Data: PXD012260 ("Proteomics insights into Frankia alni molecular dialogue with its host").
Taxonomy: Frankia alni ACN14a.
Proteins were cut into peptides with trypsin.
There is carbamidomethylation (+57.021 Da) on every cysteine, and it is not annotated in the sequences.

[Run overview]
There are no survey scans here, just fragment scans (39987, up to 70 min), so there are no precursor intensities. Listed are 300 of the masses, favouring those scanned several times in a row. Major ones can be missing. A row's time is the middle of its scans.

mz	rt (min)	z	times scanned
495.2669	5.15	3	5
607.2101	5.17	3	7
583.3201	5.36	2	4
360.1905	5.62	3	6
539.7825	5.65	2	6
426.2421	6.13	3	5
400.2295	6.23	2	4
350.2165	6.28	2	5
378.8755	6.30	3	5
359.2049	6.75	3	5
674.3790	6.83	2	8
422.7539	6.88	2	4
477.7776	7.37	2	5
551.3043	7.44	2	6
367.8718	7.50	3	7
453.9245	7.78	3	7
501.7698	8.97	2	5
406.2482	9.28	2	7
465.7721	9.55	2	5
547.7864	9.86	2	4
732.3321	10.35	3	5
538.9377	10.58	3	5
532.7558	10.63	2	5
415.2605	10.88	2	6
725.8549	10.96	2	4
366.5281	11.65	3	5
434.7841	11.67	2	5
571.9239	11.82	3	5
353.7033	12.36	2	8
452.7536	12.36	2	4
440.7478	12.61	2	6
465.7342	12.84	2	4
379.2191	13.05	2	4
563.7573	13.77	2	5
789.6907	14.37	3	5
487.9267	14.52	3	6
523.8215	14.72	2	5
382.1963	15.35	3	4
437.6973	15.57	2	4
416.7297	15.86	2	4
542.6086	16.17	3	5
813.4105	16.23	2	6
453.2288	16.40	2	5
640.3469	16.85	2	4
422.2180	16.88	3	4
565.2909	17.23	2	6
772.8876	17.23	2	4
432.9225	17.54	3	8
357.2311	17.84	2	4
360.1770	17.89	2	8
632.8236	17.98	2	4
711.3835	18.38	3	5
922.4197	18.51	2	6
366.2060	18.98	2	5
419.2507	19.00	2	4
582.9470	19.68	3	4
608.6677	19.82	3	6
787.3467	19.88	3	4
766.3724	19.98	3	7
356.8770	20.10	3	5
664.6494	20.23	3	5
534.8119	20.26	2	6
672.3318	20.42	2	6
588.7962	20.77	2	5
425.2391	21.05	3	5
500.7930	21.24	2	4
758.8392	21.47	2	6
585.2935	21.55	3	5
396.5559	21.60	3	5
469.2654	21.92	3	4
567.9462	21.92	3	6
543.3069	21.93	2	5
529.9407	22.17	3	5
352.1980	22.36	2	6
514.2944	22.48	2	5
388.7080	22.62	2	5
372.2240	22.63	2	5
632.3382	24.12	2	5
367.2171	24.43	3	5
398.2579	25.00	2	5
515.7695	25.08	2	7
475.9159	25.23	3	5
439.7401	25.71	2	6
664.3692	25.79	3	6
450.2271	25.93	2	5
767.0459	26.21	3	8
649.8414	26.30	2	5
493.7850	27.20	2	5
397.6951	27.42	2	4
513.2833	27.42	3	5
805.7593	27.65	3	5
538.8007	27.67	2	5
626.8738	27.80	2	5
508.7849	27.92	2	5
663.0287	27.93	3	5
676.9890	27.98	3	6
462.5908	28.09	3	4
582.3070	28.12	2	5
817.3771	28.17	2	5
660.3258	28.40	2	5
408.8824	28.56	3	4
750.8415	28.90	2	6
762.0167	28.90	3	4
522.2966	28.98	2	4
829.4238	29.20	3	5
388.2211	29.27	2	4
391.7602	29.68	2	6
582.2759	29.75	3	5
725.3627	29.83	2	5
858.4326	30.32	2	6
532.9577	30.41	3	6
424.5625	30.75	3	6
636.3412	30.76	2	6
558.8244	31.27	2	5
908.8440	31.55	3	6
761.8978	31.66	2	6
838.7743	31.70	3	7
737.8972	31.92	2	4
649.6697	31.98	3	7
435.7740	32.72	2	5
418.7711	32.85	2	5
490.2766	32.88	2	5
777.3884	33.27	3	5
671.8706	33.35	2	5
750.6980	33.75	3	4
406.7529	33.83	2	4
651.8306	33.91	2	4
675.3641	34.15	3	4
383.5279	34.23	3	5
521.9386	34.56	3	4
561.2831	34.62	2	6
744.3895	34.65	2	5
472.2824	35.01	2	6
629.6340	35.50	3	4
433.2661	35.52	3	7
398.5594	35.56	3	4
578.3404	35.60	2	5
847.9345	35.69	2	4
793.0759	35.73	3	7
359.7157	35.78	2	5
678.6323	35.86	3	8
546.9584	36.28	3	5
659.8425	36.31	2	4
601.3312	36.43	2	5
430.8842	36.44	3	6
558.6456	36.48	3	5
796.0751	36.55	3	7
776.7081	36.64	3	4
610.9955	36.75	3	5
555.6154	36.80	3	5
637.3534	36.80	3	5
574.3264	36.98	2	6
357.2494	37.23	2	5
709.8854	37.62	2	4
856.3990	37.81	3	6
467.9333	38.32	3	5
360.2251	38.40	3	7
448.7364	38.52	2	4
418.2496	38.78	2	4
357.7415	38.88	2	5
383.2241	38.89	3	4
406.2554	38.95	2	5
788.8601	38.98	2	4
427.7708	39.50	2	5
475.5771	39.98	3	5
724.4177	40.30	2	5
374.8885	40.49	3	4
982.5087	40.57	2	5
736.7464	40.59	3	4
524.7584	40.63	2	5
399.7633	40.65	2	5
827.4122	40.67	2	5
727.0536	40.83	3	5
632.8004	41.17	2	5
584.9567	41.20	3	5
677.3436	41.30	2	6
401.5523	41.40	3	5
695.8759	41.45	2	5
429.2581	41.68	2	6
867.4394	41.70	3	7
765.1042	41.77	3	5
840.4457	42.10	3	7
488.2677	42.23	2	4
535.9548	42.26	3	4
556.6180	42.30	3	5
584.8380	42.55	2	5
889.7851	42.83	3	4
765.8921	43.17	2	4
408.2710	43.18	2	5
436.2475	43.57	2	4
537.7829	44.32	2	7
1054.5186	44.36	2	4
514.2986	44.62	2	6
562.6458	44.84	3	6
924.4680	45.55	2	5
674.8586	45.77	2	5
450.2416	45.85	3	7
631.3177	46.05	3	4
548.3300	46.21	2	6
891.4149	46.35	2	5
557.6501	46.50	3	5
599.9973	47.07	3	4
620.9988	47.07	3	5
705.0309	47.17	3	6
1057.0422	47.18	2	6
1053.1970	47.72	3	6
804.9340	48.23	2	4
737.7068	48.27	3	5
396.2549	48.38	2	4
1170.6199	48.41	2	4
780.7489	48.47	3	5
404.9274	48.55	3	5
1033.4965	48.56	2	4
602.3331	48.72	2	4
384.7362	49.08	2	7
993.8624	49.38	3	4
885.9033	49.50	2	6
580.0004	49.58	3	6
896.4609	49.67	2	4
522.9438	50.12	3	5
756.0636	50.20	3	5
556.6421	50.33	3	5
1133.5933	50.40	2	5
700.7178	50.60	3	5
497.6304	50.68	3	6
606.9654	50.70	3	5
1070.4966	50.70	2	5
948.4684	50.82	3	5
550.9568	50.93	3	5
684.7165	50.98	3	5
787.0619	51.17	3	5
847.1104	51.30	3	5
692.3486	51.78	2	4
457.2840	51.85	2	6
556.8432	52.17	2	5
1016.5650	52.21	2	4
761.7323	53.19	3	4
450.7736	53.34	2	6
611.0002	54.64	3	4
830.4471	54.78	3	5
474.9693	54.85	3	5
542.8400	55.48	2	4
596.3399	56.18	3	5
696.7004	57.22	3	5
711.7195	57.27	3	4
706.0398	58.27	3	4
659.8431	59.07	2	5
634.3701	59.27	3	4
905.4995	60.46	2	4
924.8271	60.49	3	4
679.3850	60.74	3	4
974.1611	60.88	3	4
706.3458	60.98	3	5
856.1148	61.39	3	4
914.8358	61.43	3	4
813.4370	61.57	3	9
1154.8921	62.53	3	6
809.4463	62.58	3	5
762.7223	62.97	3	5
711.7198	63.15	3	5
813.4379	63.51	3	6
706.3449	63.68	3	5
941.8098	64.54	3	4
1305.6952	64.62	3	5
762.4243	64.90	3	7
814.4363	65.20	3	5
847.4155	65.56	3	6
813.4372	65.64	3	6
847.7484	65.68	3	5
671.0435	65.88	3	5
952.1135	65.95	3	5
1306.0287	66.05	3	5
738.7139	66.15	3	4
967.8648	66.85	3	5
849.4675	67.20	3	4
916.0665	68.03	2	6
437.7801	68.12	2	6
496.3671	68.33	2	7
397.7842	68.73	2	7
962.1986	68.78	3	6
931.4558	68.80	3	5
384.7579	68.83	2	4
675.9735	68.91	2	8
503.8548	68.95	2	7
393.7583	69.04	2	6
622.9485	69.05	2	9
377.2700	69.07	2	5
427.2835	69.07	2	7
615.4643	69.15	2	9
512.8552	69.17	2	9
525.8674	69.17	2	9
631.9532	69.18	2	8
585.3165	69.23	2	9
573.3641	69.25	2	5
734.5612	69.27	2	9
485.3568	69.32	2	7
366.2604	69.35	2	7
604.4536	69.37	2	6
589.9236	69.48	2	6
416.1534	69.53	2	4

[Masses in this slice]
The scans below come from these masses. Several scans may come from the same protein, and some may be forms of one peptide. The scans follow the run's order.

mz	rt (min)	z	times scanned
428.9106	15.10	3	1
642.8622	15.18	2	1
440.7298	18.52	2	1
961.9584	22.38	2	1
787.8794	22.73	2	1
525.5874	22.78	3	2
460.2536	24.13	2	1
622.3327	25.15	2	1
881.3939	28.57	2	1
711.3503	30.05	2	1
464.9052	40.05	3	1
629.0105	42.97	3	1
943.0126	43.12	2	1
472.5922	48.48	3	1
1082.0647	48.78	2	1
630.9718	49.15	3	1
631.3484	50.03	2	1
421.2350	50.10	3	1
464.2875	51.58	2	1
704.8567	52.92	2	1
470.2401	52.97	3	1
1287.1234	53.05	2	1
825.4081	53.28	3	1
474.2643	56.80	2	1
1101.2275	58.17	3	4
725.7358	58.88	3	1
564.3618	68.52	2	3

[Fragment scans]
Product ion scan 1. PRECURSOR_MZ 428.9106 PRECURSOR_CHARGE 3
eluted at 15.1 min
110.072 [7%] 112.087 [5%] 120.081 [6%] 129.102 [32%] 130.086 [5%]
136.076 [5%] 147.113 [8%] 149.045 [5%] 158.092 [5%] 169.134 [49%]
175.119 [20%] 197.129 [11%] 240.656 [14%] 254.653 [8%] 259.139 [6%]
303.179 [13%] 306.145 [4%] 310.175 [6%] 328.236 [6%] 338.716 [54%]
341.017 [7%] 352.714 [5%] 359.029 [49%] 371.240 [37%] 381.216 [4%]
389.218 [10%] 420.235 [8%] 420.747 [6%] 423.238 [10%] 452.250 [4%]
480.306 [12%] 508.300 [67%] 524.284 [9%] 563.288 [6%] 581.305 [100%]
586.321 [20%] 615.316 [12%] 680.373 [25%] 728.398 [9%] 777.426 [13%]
Top hit: LTRHPVGTFTR
Confidence: 99%
Protein: NADH dehydrogenase (H(2)O(2) forming NADH oxidase) (NADH:oxygen oxidoreductase) (FRAAL2433, Q0RN13)
Assignments:
m/z 175.119: y1
m/z 423.238: y3
m/z 524.284: y4
m/z 581.305: y5
m/z 680.373: y6
m/z 777.426: y7
m/z 389.218: y7++
m/z 586.321: y10++
m/z 371.240: b3
m/z 508.300: b4
m/z 254.653: b4++
m/z 303.179: b5++
m/z 352.714: b6++
m/z 158.092: y1-NH3
m/z 259.139: y2-NH3
m/z 563.288: y5-H2O
m/z 197.129: b2-H2O
m/z 480.306: a4
m/z 306.145: internal-GTF
m/z 110.072: imm(H)
m/z 112.087: imm(R-NH3)
m/z 120.081: imm(F)
Probably mixed in: KLYAAYK/2 at m/z 428.75, with y1 147.113, y2 310.175, y3 381.216, y4 452.250, y5 615.316, y6 728.398

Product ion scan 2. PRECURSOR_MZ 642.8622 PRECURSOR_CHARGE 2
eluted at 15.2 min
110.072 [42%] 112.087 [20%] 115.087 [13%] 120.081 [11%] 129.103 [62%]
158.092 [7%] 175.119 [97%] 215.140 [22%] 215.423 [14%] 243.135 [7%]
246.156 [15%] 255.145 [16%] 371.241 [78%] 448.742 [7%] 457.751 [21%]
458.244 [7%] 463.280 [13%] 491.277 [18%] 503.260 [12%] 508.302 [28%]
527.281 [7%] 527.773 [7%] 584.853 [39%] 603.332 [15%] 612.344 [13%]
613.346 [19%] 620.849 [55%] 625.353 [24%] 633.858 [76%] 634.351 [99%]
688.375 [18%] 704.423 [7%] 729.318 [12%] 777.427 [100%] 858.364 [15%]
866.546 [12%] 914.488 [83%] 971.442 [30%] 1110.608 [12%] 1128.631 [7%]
The same neutral mass as scan 1, in a different charge state and at about the same time. Recurring here: that scan's b3, b4, y1 and y7.
Top hit: LTRHPVGTFTR
Confidence: 99%
Protein: NADH dehydrogenase (H(2)O(2) forming NADH oxidase) (NADH:oxygen oxidoreductase) (FRAAL2433, Q0RN13)
Assignments:
m/z 175.119: y1
m/z 777.427: y7
m/z 914.488: y8
m/z 457.751: y8++
m/z 215.140: b2
m/z 371.241: b3
m/z 508.302: b4
m/z 704.423: b6
m/z 1110.608: b10
m/z 158.092: y1-NH3
m/z 448.742: y8-H2O++
m/z 527.281: y9-NH3++
m/z 491.277: b4-NH3
m/z 633.858: precursor-H2O++
m/z 634.351: precursor-NH3++
m/z 110.072: imm(H)
m/z 112.087: imm(R-NH3)
m/z 120.081: imm(F)

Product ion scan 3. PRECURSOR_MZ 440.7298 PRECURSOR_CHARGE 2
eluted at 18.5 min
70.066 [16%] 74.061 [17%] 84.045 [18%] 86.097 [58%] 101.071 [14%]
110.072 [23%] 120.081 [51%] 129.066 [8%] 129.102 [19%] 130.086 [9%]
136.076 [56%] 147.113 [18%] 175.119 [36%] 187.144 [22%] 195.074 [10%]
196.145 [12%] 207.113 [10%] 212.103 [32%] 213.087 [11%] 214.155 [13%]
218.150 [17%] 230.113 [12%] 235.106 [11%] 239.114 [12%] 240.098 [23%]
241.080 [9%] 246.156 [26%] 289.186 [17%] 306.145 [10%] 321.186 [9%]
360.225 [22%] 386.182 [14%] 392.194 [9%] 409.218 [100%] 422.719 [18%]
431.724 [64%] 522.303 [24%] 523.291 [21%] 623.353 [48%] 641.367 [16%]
Top hit: QETIYAR
Confidence: 99%
Protein: Short-chain type dehydrogenase/reductase (FRAAL6245, Q0RCF7)
Assignments:
m/z 175.119: y1
m/z 246.156: y2
m/z 409.218: y3
m/z 522.303: y4
m/z 623.353: y5
m/z 392.194: y3-NH3
m/z 240.098: b2-H2O
m/z 241.080: b2-NH3
m/z 101.071: a1
m/z 230.113: a2
m/z 431.724: precursor-H2O++
m/z 207.113: internal-YA-CO
m/z 235.106: internal-YA
m/z 74.061: imm(T)
m/z 84.045: imm(E-H2O)
m/z 86.097: imm(L/I)
m/z 136.076: imm(Y)
Probably mixed in: FTHPGTSAYAAAK/3 at m/z 441.22, with y1 147.113, y2 218.150, y3 289.186, y4 360.225, b3 386.182, y5 523.291

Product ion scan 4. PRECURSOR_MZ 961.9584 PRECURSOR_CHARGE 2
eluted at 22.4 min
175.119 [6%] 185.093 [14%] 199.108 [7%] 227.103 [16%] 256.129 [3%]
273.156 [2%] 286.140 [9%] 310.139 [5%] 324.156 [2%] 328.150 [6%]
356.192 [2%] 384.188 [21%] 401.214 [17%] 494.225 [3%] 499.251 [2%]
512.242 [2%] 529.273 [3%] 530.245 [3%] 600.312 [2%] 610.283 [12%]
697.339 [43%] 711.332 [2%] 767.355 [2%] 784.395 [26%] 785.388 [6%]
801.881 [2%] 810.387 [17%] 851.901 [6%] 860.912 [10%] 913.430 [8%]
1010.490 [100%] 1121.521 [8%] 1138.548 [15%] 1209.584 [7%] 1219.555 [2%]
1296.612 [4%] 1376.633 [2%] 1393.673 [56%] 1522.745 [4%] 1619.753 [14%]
Top hit: TTTPEPSAQPEPSAQPER
Confidence: 99%
Protein: ABC transporter, ATP-binding protein (FRAAL6034, Q0RD16)
Assignments:
m/z 175.119: y1
m/z 401.214: y3
m/z 529.273: y4
m/z 600.312: y5
m/z 784.395: y7
m/z 1138.548: y10
m/z 1209.584: y11
m/z 1296.612: y12
m/z 1393.673: y13
m/z 697.339: y13++
m/z 810.387: y15++
m/z 860.912: y16++
m/z 530.245: b5
m/z 913.430: b9
m/z 1619.753: b16
m/z 384.188: y3-NH3
m/z 801.881: y15-NH3++
m/z 851.901: y16-H2O++
m/z 185.093: b2-H2O
m/z 286.140: b3-H2O
m/z 767.355: b8-H2O
m/z 1121.521: b11-H2O
m/z 1219.555: b12-NH3
m/z 1376.633: b14-H2O
m/z 199.108: internal-TP
m/z 227.103: internal-PE
m/z 256.129: internal-PSA
m/z 310.139: internal-TPE-H2O
m/z 324.156: internal-PEP
m/z 328.150: internal-TPE
m/z 610.283: internal-PEPSAQ

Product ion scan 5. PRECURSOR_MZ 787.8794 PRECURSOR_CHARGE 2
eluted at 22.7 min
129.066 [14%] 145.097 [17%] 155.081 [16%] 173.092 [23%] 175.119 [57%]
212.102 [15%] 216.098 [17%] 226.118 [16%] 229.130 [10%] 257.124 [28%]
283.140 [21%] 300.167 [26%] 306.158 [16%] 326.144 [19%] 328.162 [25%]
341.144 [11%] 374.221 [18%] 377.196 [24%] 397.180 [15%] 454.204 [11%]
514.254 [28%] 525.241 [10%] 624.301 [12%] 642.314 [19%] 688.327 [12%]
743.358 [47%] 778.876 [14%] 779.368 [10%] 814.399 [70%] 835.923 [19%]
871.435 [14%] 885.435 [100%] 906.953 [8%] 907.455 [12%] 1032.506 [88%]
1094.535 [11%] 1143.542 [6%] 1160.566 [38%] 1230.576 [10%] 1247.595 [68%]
Top hit: AGAGASQFAATQHAMR
Confidence: 99%
Protein: Short-chain type dehydrogenase/reductase (FRAAL6245, Q0RCF7)
Assignments:
m/z 175.119: y1
m/z 306.158: y2
m/z 377.196: y3
m/z 514.254: y4
m/z 642.314: y5
m/z 743.358: y6
m/z 814.399: y7
m/z 885.435: y8
m/z 1032.506: y9
m/z 1160.566: y10
m/z 1247.595: y11
m/z 624.301: y11++
m/z 688.327: y13++
m/z 129.066: b2
m/z 257.124: b4
m/z 328.162: b5
m/z 1143.542: y10-NH3
m/z 1230.576: y11-NH3
m/z 397.180: b6-H2O
m/z 525.241: b7-H2O
m/z 229.130: a4
m/z 300.167: a5
m/z 778.876: precursor-H2O++
m/z 779.368: precursor-NH3++
m/z 145.097: internal-AT-CO
m/z 155.081: internal-AT-H2O
m/z 173.092: internal-AT
m/z 216.098: internal-SQ

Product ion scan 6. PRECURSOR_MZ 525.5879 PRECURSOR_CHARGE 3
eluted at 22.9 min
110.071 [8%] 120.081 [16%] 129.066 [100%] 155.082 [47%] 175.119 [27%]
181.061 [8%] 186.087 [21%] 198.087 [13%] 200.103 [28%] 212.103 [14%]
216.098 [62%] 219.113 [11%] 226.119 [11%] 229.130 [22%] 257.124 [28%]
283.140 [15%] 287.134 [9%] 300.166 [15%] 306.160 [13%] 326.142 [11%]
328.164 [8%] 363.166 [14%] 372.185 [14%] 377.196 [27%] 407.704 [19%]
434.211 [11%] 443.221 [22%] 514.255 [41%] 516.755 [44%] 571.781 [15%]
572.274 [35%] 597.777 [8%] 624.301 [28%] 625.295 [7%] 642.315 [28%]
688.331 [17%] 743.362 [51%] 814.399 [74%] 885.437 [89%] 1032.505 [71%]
The same neutral mass as scan 5, in a different charge state and at about the same time. Recurring here: that scan's y4, y5, y6, y7, y8, y9, y11++ and y13++.
Top hit: AGAGASQFAATQHAMR
Confidence: 99%
Protein: Short-chain type dehydrogenase/reductase (FRAAL6245, Q0RCF7)
Assignments:
m/z 175.119: y1
m/z 306.160: y2
m/z 377.196: y3
m/z 514.255: y4
m/z 642.315: y5
m/z 743.362: y6
m/z 372.185: y6++
m/z 814.399: y7
m/z 407.704: y7++
m/z 885.437: y8
m/z 443.221: y8++
m/z 1032.505: y9
m/z 516.755: y9++
m/z 624.301: y11++
m/z 688.331: y13++
m/z 129.066: b2
m/z 200.103: b3
m/z 257.124: b4
m/z 328.164: b5
m/z 571.781: y10-H2O++
m/z 572.274: y10-NH3++
m/z 229.130: a4
m/z 300.166: a5
m/z 186.087: internal-GAG
m/z 198.087: internal-SQ-H2O
m/z 216.098: internal-SQ
m/z 219.113: internal-FA
m/z 287.134: internal-ASQ
m/z 363.166: internal-SQF
m/z 110.071: imm(H)
m/z 120.081: imm(F)

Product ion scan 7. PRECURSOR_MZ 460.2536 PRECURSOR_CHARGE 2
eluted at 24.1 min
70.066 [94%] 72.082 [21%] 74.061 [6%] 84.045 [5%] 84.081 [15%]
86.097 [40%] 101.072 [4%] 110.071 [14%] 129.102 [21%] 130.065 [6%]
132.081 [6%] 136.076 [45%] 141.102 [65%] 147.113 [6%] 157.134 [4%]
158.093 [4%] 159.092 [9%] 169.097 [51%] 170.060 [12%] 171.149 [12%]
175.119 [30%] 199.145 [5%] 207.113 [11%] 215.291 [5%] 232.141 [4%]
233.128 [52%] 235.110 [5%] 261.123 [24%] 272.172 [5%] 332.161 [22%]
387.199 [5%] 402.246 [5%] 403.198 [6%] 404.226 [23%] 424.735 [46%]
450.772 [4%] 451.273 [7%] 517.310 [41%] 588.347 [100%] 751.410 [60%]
Top hit: APYALTQR
Confidence: 99%
Protein: Short-chain type dehydrogenase/reductase (FRAAL6245, Q0RCF7)
Assignments:
m/z 175.119: y1
m/z 404.226: y3
m/z 517.310: y4
m/z 588.347: y5
m/z 751.410: y6
m/z 424.735: y7++
m/z 169.097: b2
m/z 332.161: b3
m/z 403.198: b4
m/z 158.093: y1-NH3
m/z 387.199: y3-NH3
m/z 141.102: a2
m/z 207.113: internal-YA-CO
m/z 233.128: internal-PY-CO
m/z 235.110: internal-YA
m/z 261.123: internal-PY
m/z 70.066: imm(P)
m/z 74.061: imm(T)
m/z 84.045: imm(Q-NH3)
m/z 86.097: imm(L/I)
m/z 101.072: imm(Q)
m/z 136.076: imm(Y)

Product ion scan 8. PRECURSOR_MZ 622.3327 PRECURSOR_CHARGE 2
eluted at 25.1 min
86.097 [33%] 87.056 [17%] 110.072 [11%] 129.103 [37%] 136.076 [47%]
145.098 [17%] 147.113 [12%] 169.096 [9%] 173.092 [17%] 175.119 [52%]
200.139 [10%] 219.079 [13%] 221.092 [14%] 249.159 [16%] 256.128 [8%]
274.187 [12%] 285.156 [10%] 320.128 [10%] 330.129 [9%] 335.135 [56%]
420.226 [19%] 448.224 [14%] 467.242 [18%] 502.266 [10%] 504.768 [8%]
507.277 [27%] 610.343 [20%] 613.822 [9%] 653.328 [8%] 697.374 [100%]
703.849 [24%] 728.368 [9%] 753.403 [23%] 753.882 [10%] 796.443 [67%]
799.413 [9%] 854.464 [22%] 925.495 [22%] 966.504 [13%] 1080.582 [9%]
Top hit: YGNLVSGHLQR
Confidence: 99%
Protein: Pyranose oxidase (Glucose 2-oxidase) (FRAAL4641, Q0RGV3)
Assignments:
m/z 175.119: y1
m/z 610.343: y5
m/z 697.374: y6
m/z 796.443: y7
m/z 1080.582: y10
m/z 221.092: b2
m/z 335.135: b3
m/z 448.224: b4
m/z 420.226: a4
m/z 613.822: precursor-NH3++
m/z 285.156: internal-GNL
m/z 86.097: imm(L/I)
m/z 87.056: imm(N)
m/z 110.072: imm(H)
m/z 136.076: imm(Y)

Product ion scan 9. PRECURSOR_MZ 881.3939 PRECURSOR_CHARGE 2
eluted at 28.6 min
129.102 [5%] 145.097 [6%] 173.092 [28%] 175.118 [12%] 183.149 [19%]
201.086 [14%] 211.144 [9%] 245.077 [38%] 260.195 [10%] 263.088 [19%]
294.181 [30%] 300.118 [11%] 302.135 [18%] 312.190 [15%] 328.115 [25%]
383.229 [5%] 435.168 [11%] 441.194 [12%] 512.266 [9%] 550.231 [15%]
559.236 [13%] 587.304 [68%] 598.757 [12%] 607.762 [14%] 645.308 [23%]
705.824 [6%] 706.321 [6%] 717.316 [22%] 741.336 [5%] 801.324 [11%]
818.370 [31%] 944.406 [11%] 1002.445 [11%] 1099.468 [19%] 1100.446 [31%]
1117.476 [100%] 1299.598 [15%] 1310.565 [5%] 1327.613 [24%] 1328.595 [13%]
Top hit: QTSREDTPSDPITAED
Confidence: 90%
Protein: ABC transporter, ATP-binding protein (FRAAL6034, Q0RD16)
Assignments:
m/z 263.088: y2
m/z 435.168: y4
m/z 645.308: y6
m/z 944.406: y9
m/z 717.316: b6
m/z 818.370: b7
m/z 1002.445: b9
m/z 1117.476: b10
m/z 559.236: b10++
m/z 607.762: b11++
m/z 1327.613: b12
m/z 245.077: y2-H2O
m/z 300.118: b3-NH3
m/z 801.324: b7-NH3
m/z 1099.468: b10-H2O
m/z 1100.446: b10-NH3
m/z 550.231: b10-H2O++
m/z 598.757: b11-H2O++
m/z 1310.565: b12-NH3
m/z 705.824: b13-H2O++
m/z 706.321: b13-NH3++
m/z 741.336: b14-H2O++
m/z 145.097: internal-TA-CO
m/z 173.092: internal-TA
m/z 183.149: internal-PI-CO
m/z 201.086: internal-AE
m/z 211.144: internal-PI
m/z 294.181: internal-PIT-H2O
m/z 302.135: internal-TAE
m/z 312.190: internal-PIT
m/z 383.229: internal-PITA
m/z 512.266: internal-PITAE

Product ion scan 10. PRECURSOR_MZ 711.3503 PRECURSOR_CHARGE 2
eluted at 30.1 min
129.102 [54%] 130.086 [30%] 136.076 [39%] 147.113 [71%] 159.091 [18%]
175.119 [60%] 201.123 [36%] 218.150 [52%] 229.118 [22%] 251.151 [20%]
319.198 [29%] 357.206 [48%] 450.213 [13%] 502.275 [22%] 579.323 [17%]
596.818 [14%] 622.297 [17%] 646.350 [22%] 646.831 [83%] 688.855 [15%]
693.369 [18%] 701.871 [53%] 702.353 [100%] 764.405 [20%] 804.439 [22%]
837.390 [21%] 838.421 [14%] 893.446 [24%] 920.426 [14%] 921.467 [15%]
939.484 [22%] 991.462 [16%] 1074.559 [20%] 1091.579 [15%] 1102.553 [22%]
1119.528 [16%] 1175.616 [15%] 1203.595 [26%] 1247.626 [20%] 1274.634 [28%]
Top hit: EGWREYVAQQR
Confidence: 99%
Protein: NADH dehydrogenase (H(2)O(2) forming NADH oxidase) (NADH:oxygen oxidoreductase) (FRAAL2433, Q0RN13)
Assignments:
m/z 175.119: y1
m/z 502.275: y4
m/z 764.405: y6
m/z 893.446: y7
m/z 646.831: y10++
m/z 920.426: b7
m/z 991.462: b8
m/z 1119.528: b9
m/z 1274.634: y10-H2O
m/z 702.353: precursor-H2O++
m/z 136.076: imm(Y)
m/z 159.091: imm(W)

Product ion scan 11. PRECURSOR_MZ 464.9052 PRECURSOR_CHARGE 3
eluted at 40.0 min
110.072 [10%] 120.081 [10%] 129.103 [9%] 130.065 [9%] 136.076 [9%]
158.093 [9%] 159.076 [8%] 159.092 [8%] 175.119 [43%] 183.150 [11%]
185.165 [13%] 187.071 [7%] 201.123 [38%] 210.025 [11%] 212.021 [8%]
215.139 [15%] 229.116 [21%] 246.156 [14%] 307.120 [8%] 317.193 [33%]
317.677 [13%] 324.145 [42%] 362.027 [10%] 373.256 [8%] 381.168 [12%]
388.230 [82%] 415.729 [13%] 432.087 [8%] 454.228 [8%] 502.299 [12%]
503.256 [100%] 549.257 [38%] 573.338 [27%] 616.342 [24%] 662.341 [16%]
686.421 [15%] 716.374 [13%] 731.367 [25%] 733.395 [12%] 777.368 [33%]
Top hit: WHGPAIDLDAAAR
Confidence: 99%
Protein: NADH dehydrogenase (H(2)O(2) forming NADH oxidase) (NADH:oxygen oxidoreductase) (FRAAL2433, Q0RN13)
Assignments:
m/z 175.119: y1
m/z 246.156: y2
m/z 317.193: y3
m/z 388.230: y4
m/z 503.256: y5
m/z 616.342: y6
m/z 731.367: y7
m/z 324.145: b2
m/z 381.168: b3
m/z 549.257: b5
m/z 662.341: b6
m/z 777.368: b7
m/z 158.093: y1-NH3
m/z 159.076: internal-DA-CO
m/z 187.071: internal-DA
m/z 201.123: internal-ID-CO
m/z 229.116: internal-ID
m/z 110.072: imm(H)
m/z 159.092: imm(W)

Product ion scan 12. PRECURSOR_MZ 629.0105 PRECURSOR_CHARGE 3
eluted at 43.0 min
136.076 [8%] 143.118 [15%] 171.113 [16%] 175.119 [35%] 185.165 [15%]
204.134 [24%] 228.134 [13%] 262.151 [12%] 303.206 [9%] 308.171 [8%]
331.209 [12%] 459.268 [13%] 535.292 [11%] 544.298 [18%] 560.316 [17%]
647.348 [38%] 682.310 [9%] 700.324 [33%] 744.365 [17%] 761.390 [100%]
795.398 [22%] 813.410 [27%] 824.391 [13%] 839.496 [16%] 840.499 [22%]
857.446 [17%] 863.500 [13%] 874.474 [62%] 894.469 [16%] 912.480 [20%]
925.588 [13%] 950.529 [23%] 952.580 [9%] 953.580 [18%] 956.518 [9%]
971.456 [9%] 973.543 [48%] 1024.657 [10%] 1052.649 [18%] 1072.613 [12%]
Top hit: VAGTAGGADIVVINSTQGVR
Confidence: 99%
Protein: Short-chain type dehydrogenase/reductase (FRAAL6245, Q0RCF7)
Assignments:
m/z 175.119: y1
m/z 331.209: y3
m/z 459.268: y4
m/z 560.316: y5
m/z 647.348: y6
m/z 761.390: y7
m/z 874.474: y8
m/z 973.543: y9
m/z 1072.613: y10
m/z 171.113: b2
m/z 228.134: b3
m/z 700.324: b9
m/z 813.410: b10
m/z 912.480: b11
m/z 744.365: y7-NH3
m/z 857.446: y8-NH3
m/z 956.518: y9-NH3
m/z 682.310: b9-H2O
m/z 795.398: b10-H2O
m/z 894.469: b11-H2O
m/z 143.118: a2

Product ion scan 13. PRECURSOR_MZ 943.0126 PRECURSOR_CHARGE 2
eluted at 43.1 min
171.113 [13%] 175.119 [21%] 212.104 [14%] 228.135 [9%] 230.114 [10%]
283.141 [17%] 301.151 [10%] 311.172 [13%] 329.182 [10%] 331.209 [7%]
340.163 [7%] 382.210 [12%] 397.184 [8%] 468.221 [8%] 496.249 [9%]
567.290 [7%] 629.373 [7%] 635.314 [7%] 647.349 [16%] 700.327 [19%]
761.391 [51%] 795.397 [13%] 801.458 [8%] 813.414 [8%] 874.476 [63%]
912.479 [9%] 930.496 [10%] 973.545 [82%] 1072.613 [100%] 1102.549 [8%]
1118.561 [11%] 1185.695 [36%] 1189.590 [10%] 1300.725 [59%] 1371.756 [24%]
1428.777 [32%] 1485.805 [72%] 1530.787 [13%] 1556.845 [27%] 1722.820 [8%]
Same neutral mass as scan 12, in a different charge state and at about the same time. Recurring here: that scan's b11, y1, y3, y6, y7, y8, y9 and y10.
Top hit: VAGTAGGADIVVINSTQGVR
Confidence: 99%
Protein: Short-chain type dehydrogenase/reductase (FRAAL6245, Q0RCF7)
Assignments:
m/z 175.119: y1
m/z 331.209: y3
m/z 647.349: y6
m/z 761.391: y7
m/z 874.476: y8
m/z 973.545: y9
m/z 1072.613: y10
m/z 1185.695: y11
m/z 1300.725: y12
m/z 1371.756: y13
m/z 1428.777: y14
m/z 1485.805: y15
m/z 1556.845: y16
m/z 171.113: b2
m/z 228.135: b3
m/z 329.182: b4
m/z 700.327: b9
m/z 813.414: b10
m/z 912.479: b11
m/z 311.172: b4-H2O
m/z 382.210: b5-H2O
m/z 496.249: b7-H2O
m/z 567.290: b8-H2O
m/z 795.397: b10-H2O
m/z 212.104: internal-TQ-H2O
m/z 230.114: internal-TQ
m/z 301.151: internal-AGTA

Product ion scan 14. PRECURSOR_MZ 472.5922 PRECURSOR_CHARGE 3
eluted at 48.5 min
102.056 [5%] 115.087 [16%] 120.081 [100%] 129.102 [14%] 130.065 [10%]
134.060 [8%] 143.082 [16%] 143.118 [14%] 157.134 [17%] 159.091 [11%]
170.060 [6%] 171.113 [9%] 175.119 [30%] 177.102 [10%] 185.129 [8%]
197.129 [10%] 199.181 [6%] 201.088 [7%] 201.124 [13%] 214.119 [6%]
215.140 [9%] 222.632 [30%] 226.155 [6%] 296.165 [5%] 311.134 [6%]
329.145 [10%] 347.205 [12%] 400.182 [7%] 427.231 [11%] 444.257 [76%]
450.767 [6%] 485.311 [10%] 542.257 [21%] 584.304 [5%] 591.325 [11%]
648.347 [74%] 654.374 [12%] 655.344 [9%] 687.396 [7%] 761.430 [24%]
Top hit: AAAEQALIGFPTAR
Confidence: 99%
Protein: Methyltransferase (FRAAL3172, Q0RKY9)
Assignments:
m/z 175.119: y1
m/z 347.205: y3
m/z 444.257: y4
m/z 222.632: y4++
m/z 591.325: y5
m/z 296.165: y5++
m/z 648.347: y6
m/z 761.430: y7
m/z 143.082: b2
m/z 214.119: b3
m/z 542.257: b6
m/z 655.344: b7
m/z 427.231: y4-NH3
m/z 115.087: a2
m/z 143.118: internal-IG-CO
m/z 157.134: internal-AL-CO
m/z 171.113: internal-IG
m/z 185.129: internal-AL
m/z 201.088: internal-AE
m/z 311.134: internal-AEQ-H2O
m/z 329.145: internal-AEQ
m/z 400.182: internal-AAEQ
m/z 102.056: imm(E)
m/z 120.081: imm(F)

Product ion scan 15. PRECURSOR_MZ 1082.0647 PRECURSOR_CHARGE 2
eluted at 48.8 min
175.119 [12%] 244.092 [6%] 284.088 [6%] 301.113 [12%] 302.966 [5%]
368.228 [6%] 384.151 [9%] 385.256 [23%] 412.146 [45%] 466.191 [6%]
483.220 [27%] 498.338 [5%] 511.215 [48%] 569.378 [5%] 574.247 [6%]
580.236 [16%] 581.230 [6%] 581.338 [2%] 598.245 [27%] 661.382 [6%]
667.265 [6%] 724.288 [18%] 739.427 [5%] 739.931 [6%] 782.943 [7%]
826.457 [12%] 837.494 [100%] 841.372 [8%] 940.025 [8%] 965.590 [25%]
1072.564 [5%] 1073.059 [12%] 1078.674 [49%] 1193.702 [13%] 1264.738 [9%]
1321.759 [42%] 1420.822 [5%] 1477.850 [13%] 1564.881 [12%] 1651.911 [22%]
Top hit: no confident match

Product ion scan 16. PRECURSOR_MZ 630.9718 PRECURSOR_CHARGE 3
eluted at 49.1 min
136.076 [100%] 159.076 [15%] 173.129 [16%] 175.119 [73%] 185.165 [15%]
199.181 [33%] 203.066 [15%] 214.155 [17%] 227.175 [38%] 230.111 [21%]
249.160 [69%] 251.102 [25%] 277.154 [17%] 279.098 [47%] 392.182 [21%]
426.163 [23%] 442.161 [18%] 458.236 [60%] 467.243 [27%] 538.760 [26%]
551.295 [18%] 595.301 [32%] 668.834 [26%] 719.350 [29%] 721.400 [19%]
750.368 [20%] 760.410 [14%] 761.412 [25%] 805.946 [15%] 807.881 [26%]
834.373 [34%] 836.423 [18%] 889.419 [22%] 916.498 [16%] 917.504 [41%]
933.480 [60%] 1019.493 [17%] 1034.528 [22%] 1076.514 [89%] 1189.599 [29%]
Top hit: IYDYFLGGKDNFPADR
Confidence: 99%
Protein: Methyltransferase (FRAAL3172, Q0RKY9)
Assignments:
m/z 175.119: y1
m/z 458.236: y4
m/z 719.350: y6
m/z 834.373: y7
m/z 1019.493: y9
m/z 1076.514: y10
m/z 538.760: y10++
m/z 1189.599: y11
m/z 595.301: y11++
m/z 668.834: y12++
m/z 750.368: y13++
m/z 807.881: y14++
m/z 889.419: y15++
m/z 277.154: b2
m/z 392.182: b3
m/z 249.160: a2
m/z 251.102: internal-YD-CO
m/z 279.098: internal-YD
m/z 426.163: internal-DYF
m/z 442.161: internal-YDY
m/z 136.076: imm(Y)
Probably mixed in: ILTPDAVTGFAR/2 at m/z 630.85, with b2 227.175, y5 551.295, y7 721.400, y8 836.423, y9 933.480, y10 1034.528

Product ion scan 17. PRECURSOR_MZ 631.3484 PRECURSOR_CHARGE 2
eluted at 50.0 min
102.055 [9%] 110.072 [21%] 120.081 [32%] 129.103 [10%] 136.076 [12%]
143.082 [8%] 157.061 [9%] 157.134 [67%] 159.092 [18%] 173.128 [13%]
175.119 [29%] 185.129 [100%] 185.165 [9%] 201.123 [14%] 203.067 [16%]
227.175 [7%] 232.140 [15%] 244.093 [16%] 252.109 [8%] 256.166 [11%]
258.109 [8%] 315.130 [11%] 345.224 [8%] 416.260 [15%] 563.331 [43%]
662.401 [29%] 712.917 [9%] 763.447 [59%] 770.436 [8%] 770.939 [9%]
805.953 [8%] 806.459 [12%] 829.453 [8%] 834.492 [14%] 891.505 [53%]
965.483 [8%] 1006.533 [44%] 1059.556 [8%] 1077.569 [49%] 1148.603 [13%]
Top hit: LAADGATVFALGR
Confidence: 99%
Protein: Short-chain type dehydrogenase/reductase (FRAAL6245, Q0RCF7)
Assignments:
m/z 175.119: y1
m/z 232.140: y2
m/z 345.224: y3
m/z 416.260: y4
m/z 563.331: y5
m/z 662.401: y6
m/z 763.447: y7
m/z 891.505: y9
m/z 1006.533: y10
m/z 1077.569: y11
m/z 1148.603: y12
m/z 185.129: b2
m/z 256.166: b3
m/z 1059.556: y11-H2O
m/z 157.134: a2
m/z 143.082: internal-AA
m/z 173.128: internal-TV-CO
m/z 201.123: internal-TV
m/z 244.093: internal-ADG
m/z 258.109: internal-AAD
m/z 315.130: internal-AADG
m/z 120.081: imm(F)

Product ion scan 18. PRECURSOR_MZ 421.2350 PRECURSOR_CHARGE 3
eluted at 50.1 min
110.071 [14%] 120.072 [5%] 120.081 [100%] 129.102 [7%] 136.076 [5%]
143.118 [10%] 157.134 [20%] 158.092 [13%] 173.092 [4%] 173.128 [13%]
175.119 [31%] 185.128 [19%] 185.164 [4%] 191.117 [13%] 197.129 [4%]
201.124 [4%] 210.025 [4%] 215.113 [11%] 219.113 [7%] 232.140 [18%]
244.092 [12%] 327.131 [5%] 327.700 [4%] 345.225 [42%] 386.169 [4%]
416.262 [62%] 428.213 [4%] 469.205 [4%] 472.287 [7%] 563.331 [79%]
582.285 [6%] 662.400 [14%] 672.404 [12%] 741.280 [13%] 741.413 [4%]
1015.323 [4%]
Same neutral mass as scan 17, in a different charge state and at about the same time. Recurring here: that scan's b2, y1, y2, y3, y4, y5 and y6.
Top hit: LAADGATVFALGR
Confidence: 99%
Protein: Short-chain type dehydrogenase/reductase (FRAAL6245, Q0RCF7)
Assignments:
m/z 175.119: y1
m/z 232.140: y2
m/z 345.225: y3
m/z 416.262: y4
m/z 563.331: y5
m/z 662.400: y6
m/z 185.128: b2
m/z 428.213: b5
m/z 158.092: y1-NH3
m/z 215.113: y2-NH3
m/z 582.285: b7-H2O
m/z 157.134: a2
m/z 173.092: internal-AT
m/z 173.128: internal-TV-CO
m/z 191.117: internal-FA-CO
m/z 201.124: internal-TV
m/z 219.113: internal-FA
m/z 244.092: internal-ADG
m/z 120.081: imm(F)

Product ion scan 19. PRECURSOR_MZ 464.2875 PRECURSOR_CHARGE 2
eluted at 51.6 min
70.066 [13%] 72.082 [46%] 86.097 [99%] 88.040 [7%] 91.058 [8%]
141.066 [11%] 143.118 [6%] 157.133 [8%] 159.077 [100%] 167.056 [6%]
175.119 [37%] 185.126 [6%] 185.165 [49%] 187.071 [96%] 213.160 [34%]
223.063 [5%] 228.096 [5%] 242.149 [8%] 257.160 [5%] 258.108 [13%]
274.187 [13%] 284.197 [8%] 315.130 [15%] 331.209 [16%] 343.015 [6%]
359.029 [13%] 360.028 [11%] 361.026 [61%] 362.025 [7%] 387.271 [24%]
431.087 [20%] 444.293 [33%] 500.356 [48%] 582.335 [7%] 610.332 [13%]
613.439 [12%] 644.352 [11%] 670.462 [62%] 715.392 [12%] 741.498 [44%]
Top hit: DAAGLLLVR
Confidence: 90%
Protein: ABC transporter, ATP-binding protein (FRAAL6034, Q0RD16)
Assignments:
m/z 175.119: y1
m/z 274.187: y2
m/z 387.271: y3
m/z 500.356: y4
m/z 613.439: y5
m/z 670.462: y6
m/z 741.498: y7
m/z 187.071: b2
m/z 258.108: b3
m/z 315.130: b4
m/z 257.160: y2-NH3
m/z 88.040: a1
m/z 159.077: a2
m/z 185.165: internal-LV-CO
m/z 213.160: internal-LV
m/z 242.149: internal-AGL
m/z 284.197: internal-GLL
m/z 72.082: imm(V)
m/z 86.097: imm(L/I)

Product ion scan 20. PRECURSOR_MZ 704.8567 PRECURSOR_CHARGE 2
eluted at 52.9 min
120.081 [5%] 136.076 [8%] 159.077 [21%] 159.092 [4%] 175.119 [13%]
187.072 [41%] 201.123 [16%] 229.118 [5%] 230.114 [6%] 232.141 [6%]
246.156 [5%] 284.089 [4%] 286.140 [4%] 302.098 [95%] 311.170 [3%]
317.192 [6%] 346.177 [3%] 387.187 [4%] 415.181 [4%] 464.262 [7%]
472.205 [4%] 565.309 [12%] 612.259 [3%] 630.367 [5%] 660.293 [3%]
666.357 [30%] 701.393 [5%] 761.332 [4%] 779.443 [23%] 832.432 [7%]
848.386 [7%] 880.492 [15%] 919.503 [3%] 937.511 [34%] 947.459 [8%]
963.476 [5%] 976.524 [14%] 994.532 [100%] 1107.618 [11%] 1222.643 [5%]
Top hit: DADLGGTLTTFAAR
Confidence: 99%
Protein: NADH dehydrogenase (H(2)O(2) forming NADH oxidase) (NADH:oxygen oxidoreductase) (FRAAL2433, Q0RN13)
Assignments:
m/z 175.119: y1
m/z 246.156: y2
m/z 317.192: y3
m/z 464.262: y4
m/z 565.309: y5
m/z 666.357: y6
m/z 779.443: y7
m/z 880.492: y8
m/z 937.511: y9
m/z 994.532: y10
m/z 1107.618: y11
m/z 1222.643: y12
m/z 187.072: b2
m/z 302.098: b3
m/z 415.181: b4
m/z 472.205: b5
m/z 919.503: y9-H2O
m/z 976.524: y10-H2O
m/z 284.089: b3-H2O
m/z 612.259: b7-H2O
m/z 159.077: a2
m/z 387.187: a4
m/z 201.123: internal-DL-CO
m/z 229.118: internal-DL
m/z 286.140: internal-DLG
m/z 120.081: imm(F)

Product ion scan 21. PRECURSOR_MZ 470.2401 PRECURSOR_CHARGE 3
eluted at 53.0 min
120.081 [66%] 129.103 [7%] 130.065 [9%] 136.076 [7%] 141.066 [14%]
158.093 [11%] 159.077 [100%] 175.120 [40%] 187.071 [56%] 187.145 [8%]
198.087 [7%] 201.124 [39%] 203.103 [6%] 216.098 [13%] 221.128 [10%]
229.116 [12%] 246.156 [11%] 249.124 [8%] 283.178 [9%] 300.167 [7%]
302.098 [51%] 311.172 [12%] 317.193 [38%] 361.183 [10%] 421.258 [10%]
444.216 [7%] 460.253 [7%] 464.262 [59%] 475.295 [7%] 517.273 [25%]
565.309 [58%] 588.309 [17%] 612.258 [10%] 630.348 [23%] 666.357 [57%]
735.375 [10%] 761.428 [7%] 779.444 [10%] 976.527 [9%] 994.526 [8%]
The same neutral mass as scan 20, in a different charge state and at about the same time. Shared peaks include that scan's y1, y2, y3, y4, y5, y6, y7 and y10.
Top hit: DADLGGTLTTFAAR
Confidence: 99%
Protein: NADH dehydrogenase (H(2)O(2) forming NADH oxidase) (NADH:oxygen oxidoreductase) (FRAAL2433, Q0RN13)
Assignments:
m/z 175.120: y1
m/z 246.156: y2
m/z 317.193: y3
m/z 464.262: y4
m/z 565.309: y5
m/z 666.357: y6
m/z 779.444: y7
m/z 994.526: y10
m/z 187.071: b2
m/z 302.098: b3
m/z 158.093: y1-NH3
m/z 300.167: y3-NH3
m/z 761.428: y7-H2O
m/z 460.253: y9-H2O++
m/z 976.527: y10-H2O
m/z 612.258: b7-H2O
m/z 159.077: a2
m/z 198.087: internal-GGT-H2O
m/z 201.124: internal-DL-CO
m/z 203.103: internal-TT
m/z 216.098: internal-GGT
m/z 221.128: internal-TF-CO
m/z 229.116: internal-DL
m/z 249.124: internal-TF
m/z 120.081: imm(F)

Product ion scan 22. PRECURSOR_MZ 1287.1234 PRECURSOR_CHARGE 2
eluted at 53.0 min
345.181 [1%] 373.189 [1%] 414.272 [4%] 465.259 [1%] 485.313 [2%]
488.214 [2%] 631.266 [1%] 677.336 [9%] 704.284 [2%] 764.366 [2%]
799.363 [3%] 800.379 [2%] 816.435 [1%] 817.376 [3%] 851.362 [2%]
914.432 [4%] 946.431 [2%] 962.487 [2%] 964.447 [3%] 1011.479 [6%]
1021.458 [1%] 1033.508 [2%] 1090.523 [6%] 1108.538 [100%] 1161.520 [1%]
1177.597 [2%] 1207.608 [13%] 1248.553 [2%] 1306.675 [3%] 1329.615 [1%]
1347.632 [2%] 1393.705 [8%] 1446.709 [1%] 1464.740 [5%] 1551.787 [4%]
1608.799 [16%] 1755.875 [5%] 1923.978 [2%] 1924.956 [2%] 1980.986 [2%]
Top hit: IDTFDGPAFGSASVVPPGGRPDSPTAG via the M+1 peak
Confidence: 99%
Protein: NADH dehydrogenase (H(2)O(2) forming NADH oxidase) (NADH:oxygen oxidoreductase) (FRAAL2433, Q0RN13)
Assignments:
m/z 345.181: y4
m/z 800.379: y8
m/z 914.432: y10
m/z 1011.479: y11
m/z 1108.538: y12
m/z 1207.608: y13
m/z 1306.675: y14
m/z 1393.705: y15
m/z 1464.740: y16
m/z 1551.787: y17
m/z 1608.799: y18
m/z 1755.875: y19
m/z 1923.978: y21
m/z 962.487: y21++
m/z 1980.986: y22
m/z 817.376: b8
m/z 964.447: b9
m/z 1021.458: b10
m/z 1090.523: y12-H2O
m/z 631.266: b6-H2O
m/z 799.363: b8-H2O
m/z 946.431: b9-H2O
m/z 1161.520: b12-H2O
m/z 1248.553: b13-H2O
m/z 1347.632: b14-H2O
m/z 1446.709: b15-H2O
m/z 373.189: internal-GPAF
m/z 465.259: internal-PPGGR

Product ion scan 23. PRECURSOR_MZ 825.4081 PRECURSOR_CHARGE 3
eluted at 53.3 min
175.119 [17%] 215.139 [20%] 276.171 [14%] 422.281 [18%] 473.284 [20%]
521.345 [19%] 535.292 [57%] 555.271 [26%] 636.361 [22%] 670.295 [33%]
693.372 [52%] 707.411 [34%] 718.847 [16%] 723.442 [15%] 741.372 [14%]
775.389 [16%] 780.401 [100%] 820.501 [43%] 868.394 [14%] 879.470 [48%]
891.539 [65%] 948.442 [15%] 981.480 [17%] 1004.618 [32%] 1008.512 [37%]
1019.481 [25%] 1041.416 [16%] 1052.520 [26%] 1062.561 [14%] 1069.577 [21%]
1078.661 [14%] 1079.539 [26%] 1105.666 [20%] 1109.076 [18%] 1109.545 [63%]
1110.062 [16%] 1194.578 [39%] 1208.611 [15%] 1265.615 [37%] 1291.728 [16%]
Top hit: WRPDDPTLAGVADAEVSGYGGLAR via the M+1 peak
Confidence: 99%
Protein: Methyltransferase (FRAAL3172, Q0RKY9)
Assignments:
m/z 175.119: y1
m/z 473.284: y5
m/z 693.372: y7
m/z 780.401: y8
m/z 879.470: y9
m/z 1008.512: y10
m/z 1194.578: y12
m/z 1265.615: y13
m/z 555.271: b4
m/z 670.295: b5
m/z 868.394: b7
m/z 981.480: b8
m/z 1052.520: b9
m/z 1109.545: b10
m/z 1208.611: b11
m/z 215.139: internal-TL

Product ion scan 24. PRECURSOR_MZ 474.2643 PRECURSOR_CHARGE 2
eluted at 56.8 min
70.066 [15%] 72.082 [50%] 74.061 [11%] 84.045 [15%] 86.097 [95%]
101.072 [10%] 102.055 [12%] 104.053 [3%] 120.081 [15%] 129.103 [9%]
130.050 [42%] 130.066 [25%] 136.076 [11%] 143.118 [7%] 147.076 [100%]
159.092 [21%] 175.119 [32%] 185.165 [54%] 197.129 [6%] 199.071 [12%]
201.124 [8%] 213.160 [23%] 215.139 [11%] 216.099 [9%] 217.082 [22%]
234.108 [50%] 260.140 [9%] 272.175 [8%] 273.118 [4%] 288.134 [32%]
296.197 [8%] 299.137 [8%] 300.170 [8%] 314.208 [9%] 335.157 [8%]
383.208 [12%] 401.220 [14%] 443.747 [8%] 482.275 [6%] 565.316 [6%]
Top hit: VLTWLTSQ
Confidence: 99%
Protein: Uncharacterized protein (FRAAL4990, Q0RFV9)
Assignments:
m/z 147.076: y1
m/z 234.108: y2
m/z 335.157: y3
m/z 213.160: b2
m/z 314.208: b3
m/z 130.050: y1-NH3
m/z 216.099: y2-H2O
m/z 217.082: y2-NH3
m/z 296.197: b3-H2O
m/z 482.275: b4-H2O
m/z 185.165: a2
m/z 197.129: internal-LT-H2O
m/z 215.139: internal-LT
m/z 260.140: internal-TW-CO
m/z 272.175: internal-WL-CO
m/z 288.134: internal-TW
m/z 300.170: internal-WL
m/z 383.208: internal-LTW-H2O
m/z 401.220: internal-LTW
m/z 72.082: imm(V)
m/z 74.061: imm(T)
m/z 84.045: imm(Q-NH3)
m/z 86.097: imm(L/I)
m/z 101.072: imm(Q)
m/z 159.092: imm(W)

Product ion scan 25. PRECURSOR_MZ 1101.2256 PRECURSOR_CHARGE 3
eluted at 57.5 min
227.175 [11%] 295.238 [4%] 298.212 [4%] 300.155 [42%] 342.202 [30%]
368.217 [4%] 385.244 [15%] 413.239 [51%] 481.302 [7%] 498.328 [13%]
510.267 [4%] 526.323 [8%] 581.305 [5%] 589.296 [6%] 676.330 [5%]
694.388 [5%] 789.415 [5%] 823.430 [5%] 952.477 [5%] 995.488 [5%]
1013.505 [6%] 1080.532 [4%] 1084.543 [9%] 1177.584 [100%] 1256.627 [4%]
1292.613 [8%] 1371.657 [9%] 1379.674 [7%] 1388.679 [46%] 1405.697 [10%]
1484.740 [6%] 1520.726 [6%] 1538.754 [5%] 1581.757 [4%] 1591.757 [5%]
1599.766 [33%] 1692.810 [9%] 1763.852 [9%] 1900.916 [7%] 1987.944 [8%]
Top hit: LLDALPSGSYLALSHATADLDPGAEELAATYR
Confidence: 99%
Protein: Methyltransferase (FRAAL3172, Q0RKY9)
Assignments:
m/z 510.267: y4
m/z 581.305: y5
m/z 694.388: y6
m/z 823.430: y7
m/z 952.477: y8
m/z 1080.532: y10
m/z 1177.584: y11
m/z 589.296: y11++
m/z 1292.613: y12
m/z 1405.697: y13
m/z 1520.726: y14
m/z 1591.757: y15
m/z 1692.810: y16
m/z 1763.852: y17
m/z 1900.916: y18
m/z 1987.944: y19
m/z 1388.679: y27++
m/z 227.175: b2
m/z 342.202: b3
m/z 413.239: b4
m/z 526.323: b5
m/z 1379.674: y27-H2O++
m/z 385.244: a4
m/z 498.328: a5
m/z 298.212: internal-LAL
m/z 300.155: internal-LDA

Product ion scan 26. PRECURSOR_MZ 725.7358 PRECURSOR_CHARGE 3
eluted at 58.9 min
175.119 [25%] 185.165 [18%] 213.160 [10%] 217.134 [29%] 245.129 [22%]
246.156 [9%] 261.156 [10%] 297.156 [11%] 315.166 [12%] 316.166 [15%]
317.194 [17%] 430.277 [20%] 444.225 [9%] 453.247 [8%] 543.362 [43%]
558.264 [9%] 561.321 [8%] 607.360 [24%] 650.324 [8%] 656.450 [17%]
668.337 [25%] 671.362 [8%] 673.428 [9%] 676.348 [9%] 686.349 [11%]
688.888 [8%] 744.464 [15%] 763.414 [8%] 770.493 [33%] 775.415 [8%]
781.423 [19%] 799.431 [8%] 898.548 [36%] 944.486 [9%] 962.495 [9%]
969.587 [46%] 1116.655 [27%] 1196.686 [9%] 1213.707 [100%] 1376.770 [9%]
Top hit: QSVVGGASIYPFAQNILLAAR
Confidence: 99%
Protein: NADH dehydrogenase (H(2)O(2) forming NADH oxidase) (NADH:oxygen oxidoreductase) (FRAAL2433, Q0RN13)
Assignments:
m/z 175.119: y1
m/z 246.156: y2
m/z 317.194: y3
m/z 430.277: y4
m/z 543.362: y5
m/z 656.450: y6
m/z 770.493: y7
m/z 898.548: y8
m/z 969.587: y9
m/z 1116.655: y10
m/z 1213.707: y11
m/z 607.360: y11++
m/z 1376.770: y12
m/z 688.888: y12++
m/z 315.166: b3
m/z 686.349: b8
m/z 799.431: b9
m/z 962.495: b10
m/z 1196.686: y11-NH3
m/z 297.156: b3-H2O
m/z 453.247: b5-H2O
m/z 668.337: b8-H2O
m/z 781.423: b9-H2O
m/z 944.486: b10-H2O
m/z 217.134: internal-PF-CO
m/z 245.129: internal-PF
m/z 316.166: internal-PFA
m/z 444.225: internal-PFAQ
m/z 558.264: internal-PFAQN

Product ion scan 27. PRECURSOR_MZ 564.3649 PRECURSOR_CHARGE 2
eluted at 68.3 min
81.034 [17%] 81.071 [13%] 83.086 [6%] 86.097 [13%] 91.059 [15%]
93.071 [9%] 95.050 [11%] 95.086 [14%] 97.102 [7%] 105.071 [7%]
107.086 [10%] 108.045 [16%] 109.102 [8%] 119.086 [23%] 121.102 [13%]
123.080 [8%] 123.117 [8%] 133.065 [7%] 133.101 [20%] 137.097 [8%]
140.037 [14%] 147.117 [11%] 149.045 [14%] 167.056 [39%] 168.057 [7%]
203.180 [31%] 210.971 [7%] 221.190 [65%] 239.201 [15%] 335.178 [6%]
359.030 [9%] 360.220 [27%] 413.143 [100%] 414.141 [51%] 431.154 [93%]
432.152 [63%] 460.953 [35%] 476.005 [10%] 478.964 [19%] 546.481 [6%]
Top hit: unidentified

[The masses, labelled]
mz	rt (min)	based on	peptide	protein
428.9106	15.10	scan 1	LTRHPVGTFTR	NADH dehydrogenase (H(2)O(2) forming NADH oxidase) (NADH:oxygen oxidoreductase) (Q0RN13)
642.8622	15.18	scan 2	LTRHPVGTFTR	NADH dehydrogenase (H(2)O(2) forming NADH oxidase) (NADH:oxygen oxidoreductase) (Q0RN13)
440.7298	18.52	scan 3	QETIYAR	Short-chain type dehydrogenase/reductase (Q0RCF7)
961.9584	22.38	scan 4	TTTPEPSAQPEPSAQPER	ABC transporter, ATP-binding protein (Q0RD16)
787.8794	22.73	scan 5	AGAGASQFAATQHAMR	Short-chain type dehydrogenase/reductase (Q0RCF7)
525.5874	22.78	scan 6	AGAGASQFAATQHAMR	Short-chain type dehydrogenase/reductase (Q0RCF7)
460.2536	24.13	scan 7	APYALTQR	Short-chain type dehydrogenase/reductase (Q0RCF7)
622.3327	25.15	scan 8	YGNLVSGHLQR	Pyranose oxidase (Glucose 2-oxidase) (Q0RGV3)
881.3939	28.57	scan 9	QTSREDTPSDPITAED	ABC transporter, ATP-binding protein (Q0RD16)
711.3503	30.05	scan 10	EGWREYVAQQR	NADH dehydrogenase (H(2)O(2) forming NADH oxidase) (NADH:oxygen oxidoreductase) (Q0RN13)
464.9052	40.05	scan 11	WHGPAIDLDAAAR	NADH dehydrogenase (H(2)O(2) forming NADH oxidase) (NADH:oxygen oxidoreductase) (Q0RN13)
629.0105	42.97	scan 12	VAGTAGGADIVVINSTQGVR	Short-chain type dehydrogenase/reductase (Q0RCF7)
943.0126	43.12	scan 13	VAGTAGGADIVVINSTQGVR	Short-chain type dehydrogenase/reductase (Q0RCF7)
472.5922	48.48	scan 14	AAAEQALIGFPTAR	Methyltransferase (Q0RKY9)
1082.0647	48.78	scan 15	unassigned	-
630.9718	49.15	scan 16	IYDYFLGGKDNFPADR	Methyltransferase (Q0RKY9)
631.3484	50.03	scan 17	LAADGATVFALGR	Short-chain type dehydrogenase/reductase (Q0RCF7)
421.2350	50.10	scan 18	LAADGATVFALGR	Short-chain type dehydrogenase/reductase (Q0RCF7)
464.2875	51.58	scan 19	DAAGLLLVR	ABC transporter, ATP-binding protein (Q0RD16)
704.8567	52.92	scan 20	DADLGGTLTTFAAR	NADH dehydrogenase (H(2)O(2) forming NADH oxidase) (NADH:oxygen oxidoreductase) (Q0RN13)
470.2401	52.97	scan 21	DADLGGTLTTFAAR	NADH dehydrogenase (H(2)O(2) forming NADH oxidase) (NADH:oxygen oxidoreductase) (Q0RN13)
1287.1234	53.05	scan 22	IDTFDGPAFGSASVVPPGGRPDSPTAG via the M+1 peak	NADH dehydrogenase (H(2)O(2) forming NADH oxidase) (NADH:oxygen oxidoreductase) (Q0RN13)
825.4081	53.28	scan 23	WRPDDPTLAGVADAEVSGYGGLAR via the M+1 peak	Methyltransferase (Q0RKY9)
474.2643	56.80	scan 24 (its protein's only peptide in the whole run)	VLTWLTSQ	Uncharacterized protein (Q0RFV9) (rests on one peptide)
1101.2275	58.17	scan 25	LLDALPSGSYLALSHATADLDPGAEELAATYR	Methyltransferase (Q0RKY9)
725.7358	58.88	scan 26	QSVVGGASIYPFAQNILLAAR	NADH dehydrogenase (H(2)O(2) forming NADH oxidase) (NADH:oxygen oxidoreductase) (Q0RN13)
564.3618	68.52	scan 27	unassigned	-

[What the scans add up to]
- Scans 1, 2, 10, 11, 20, 21, 22 and 26: 6 peptides of NADH dehydrogenase (H(2)O(2) forming NADH oxidase) (NADH:oxygen oxidoreductase) (FRAAL2433, Q0RN13). These scans cover residues 77-87, 101-113, 150-184 and 217-254 of its 254 residues.
- Scans 3, 5, 6, 7, 12, 13, 17 and 18: 5 peptides of Short-chain type dehydrogenase/reductase (FRAAL6245, Q0RCF7). These scans cover residues 38-50, 128-135, 142-177 and 207-213 of its 257 residues.
- Scans 4, 9 and 19: 3 peptides of ABC transporter, ATP-binding protein (FRAAL6034, Q0RD16). These scans cover residues 301-309, 549-566 and 670-685 of its 685 residues.
- Scans 14, 16, 23 and 25: 4 peptides of Methyltransferase (FRAAL3172, Q0RKY9). These scans cover residues 34-63, 193-224 and 258-281 of its 283 residues.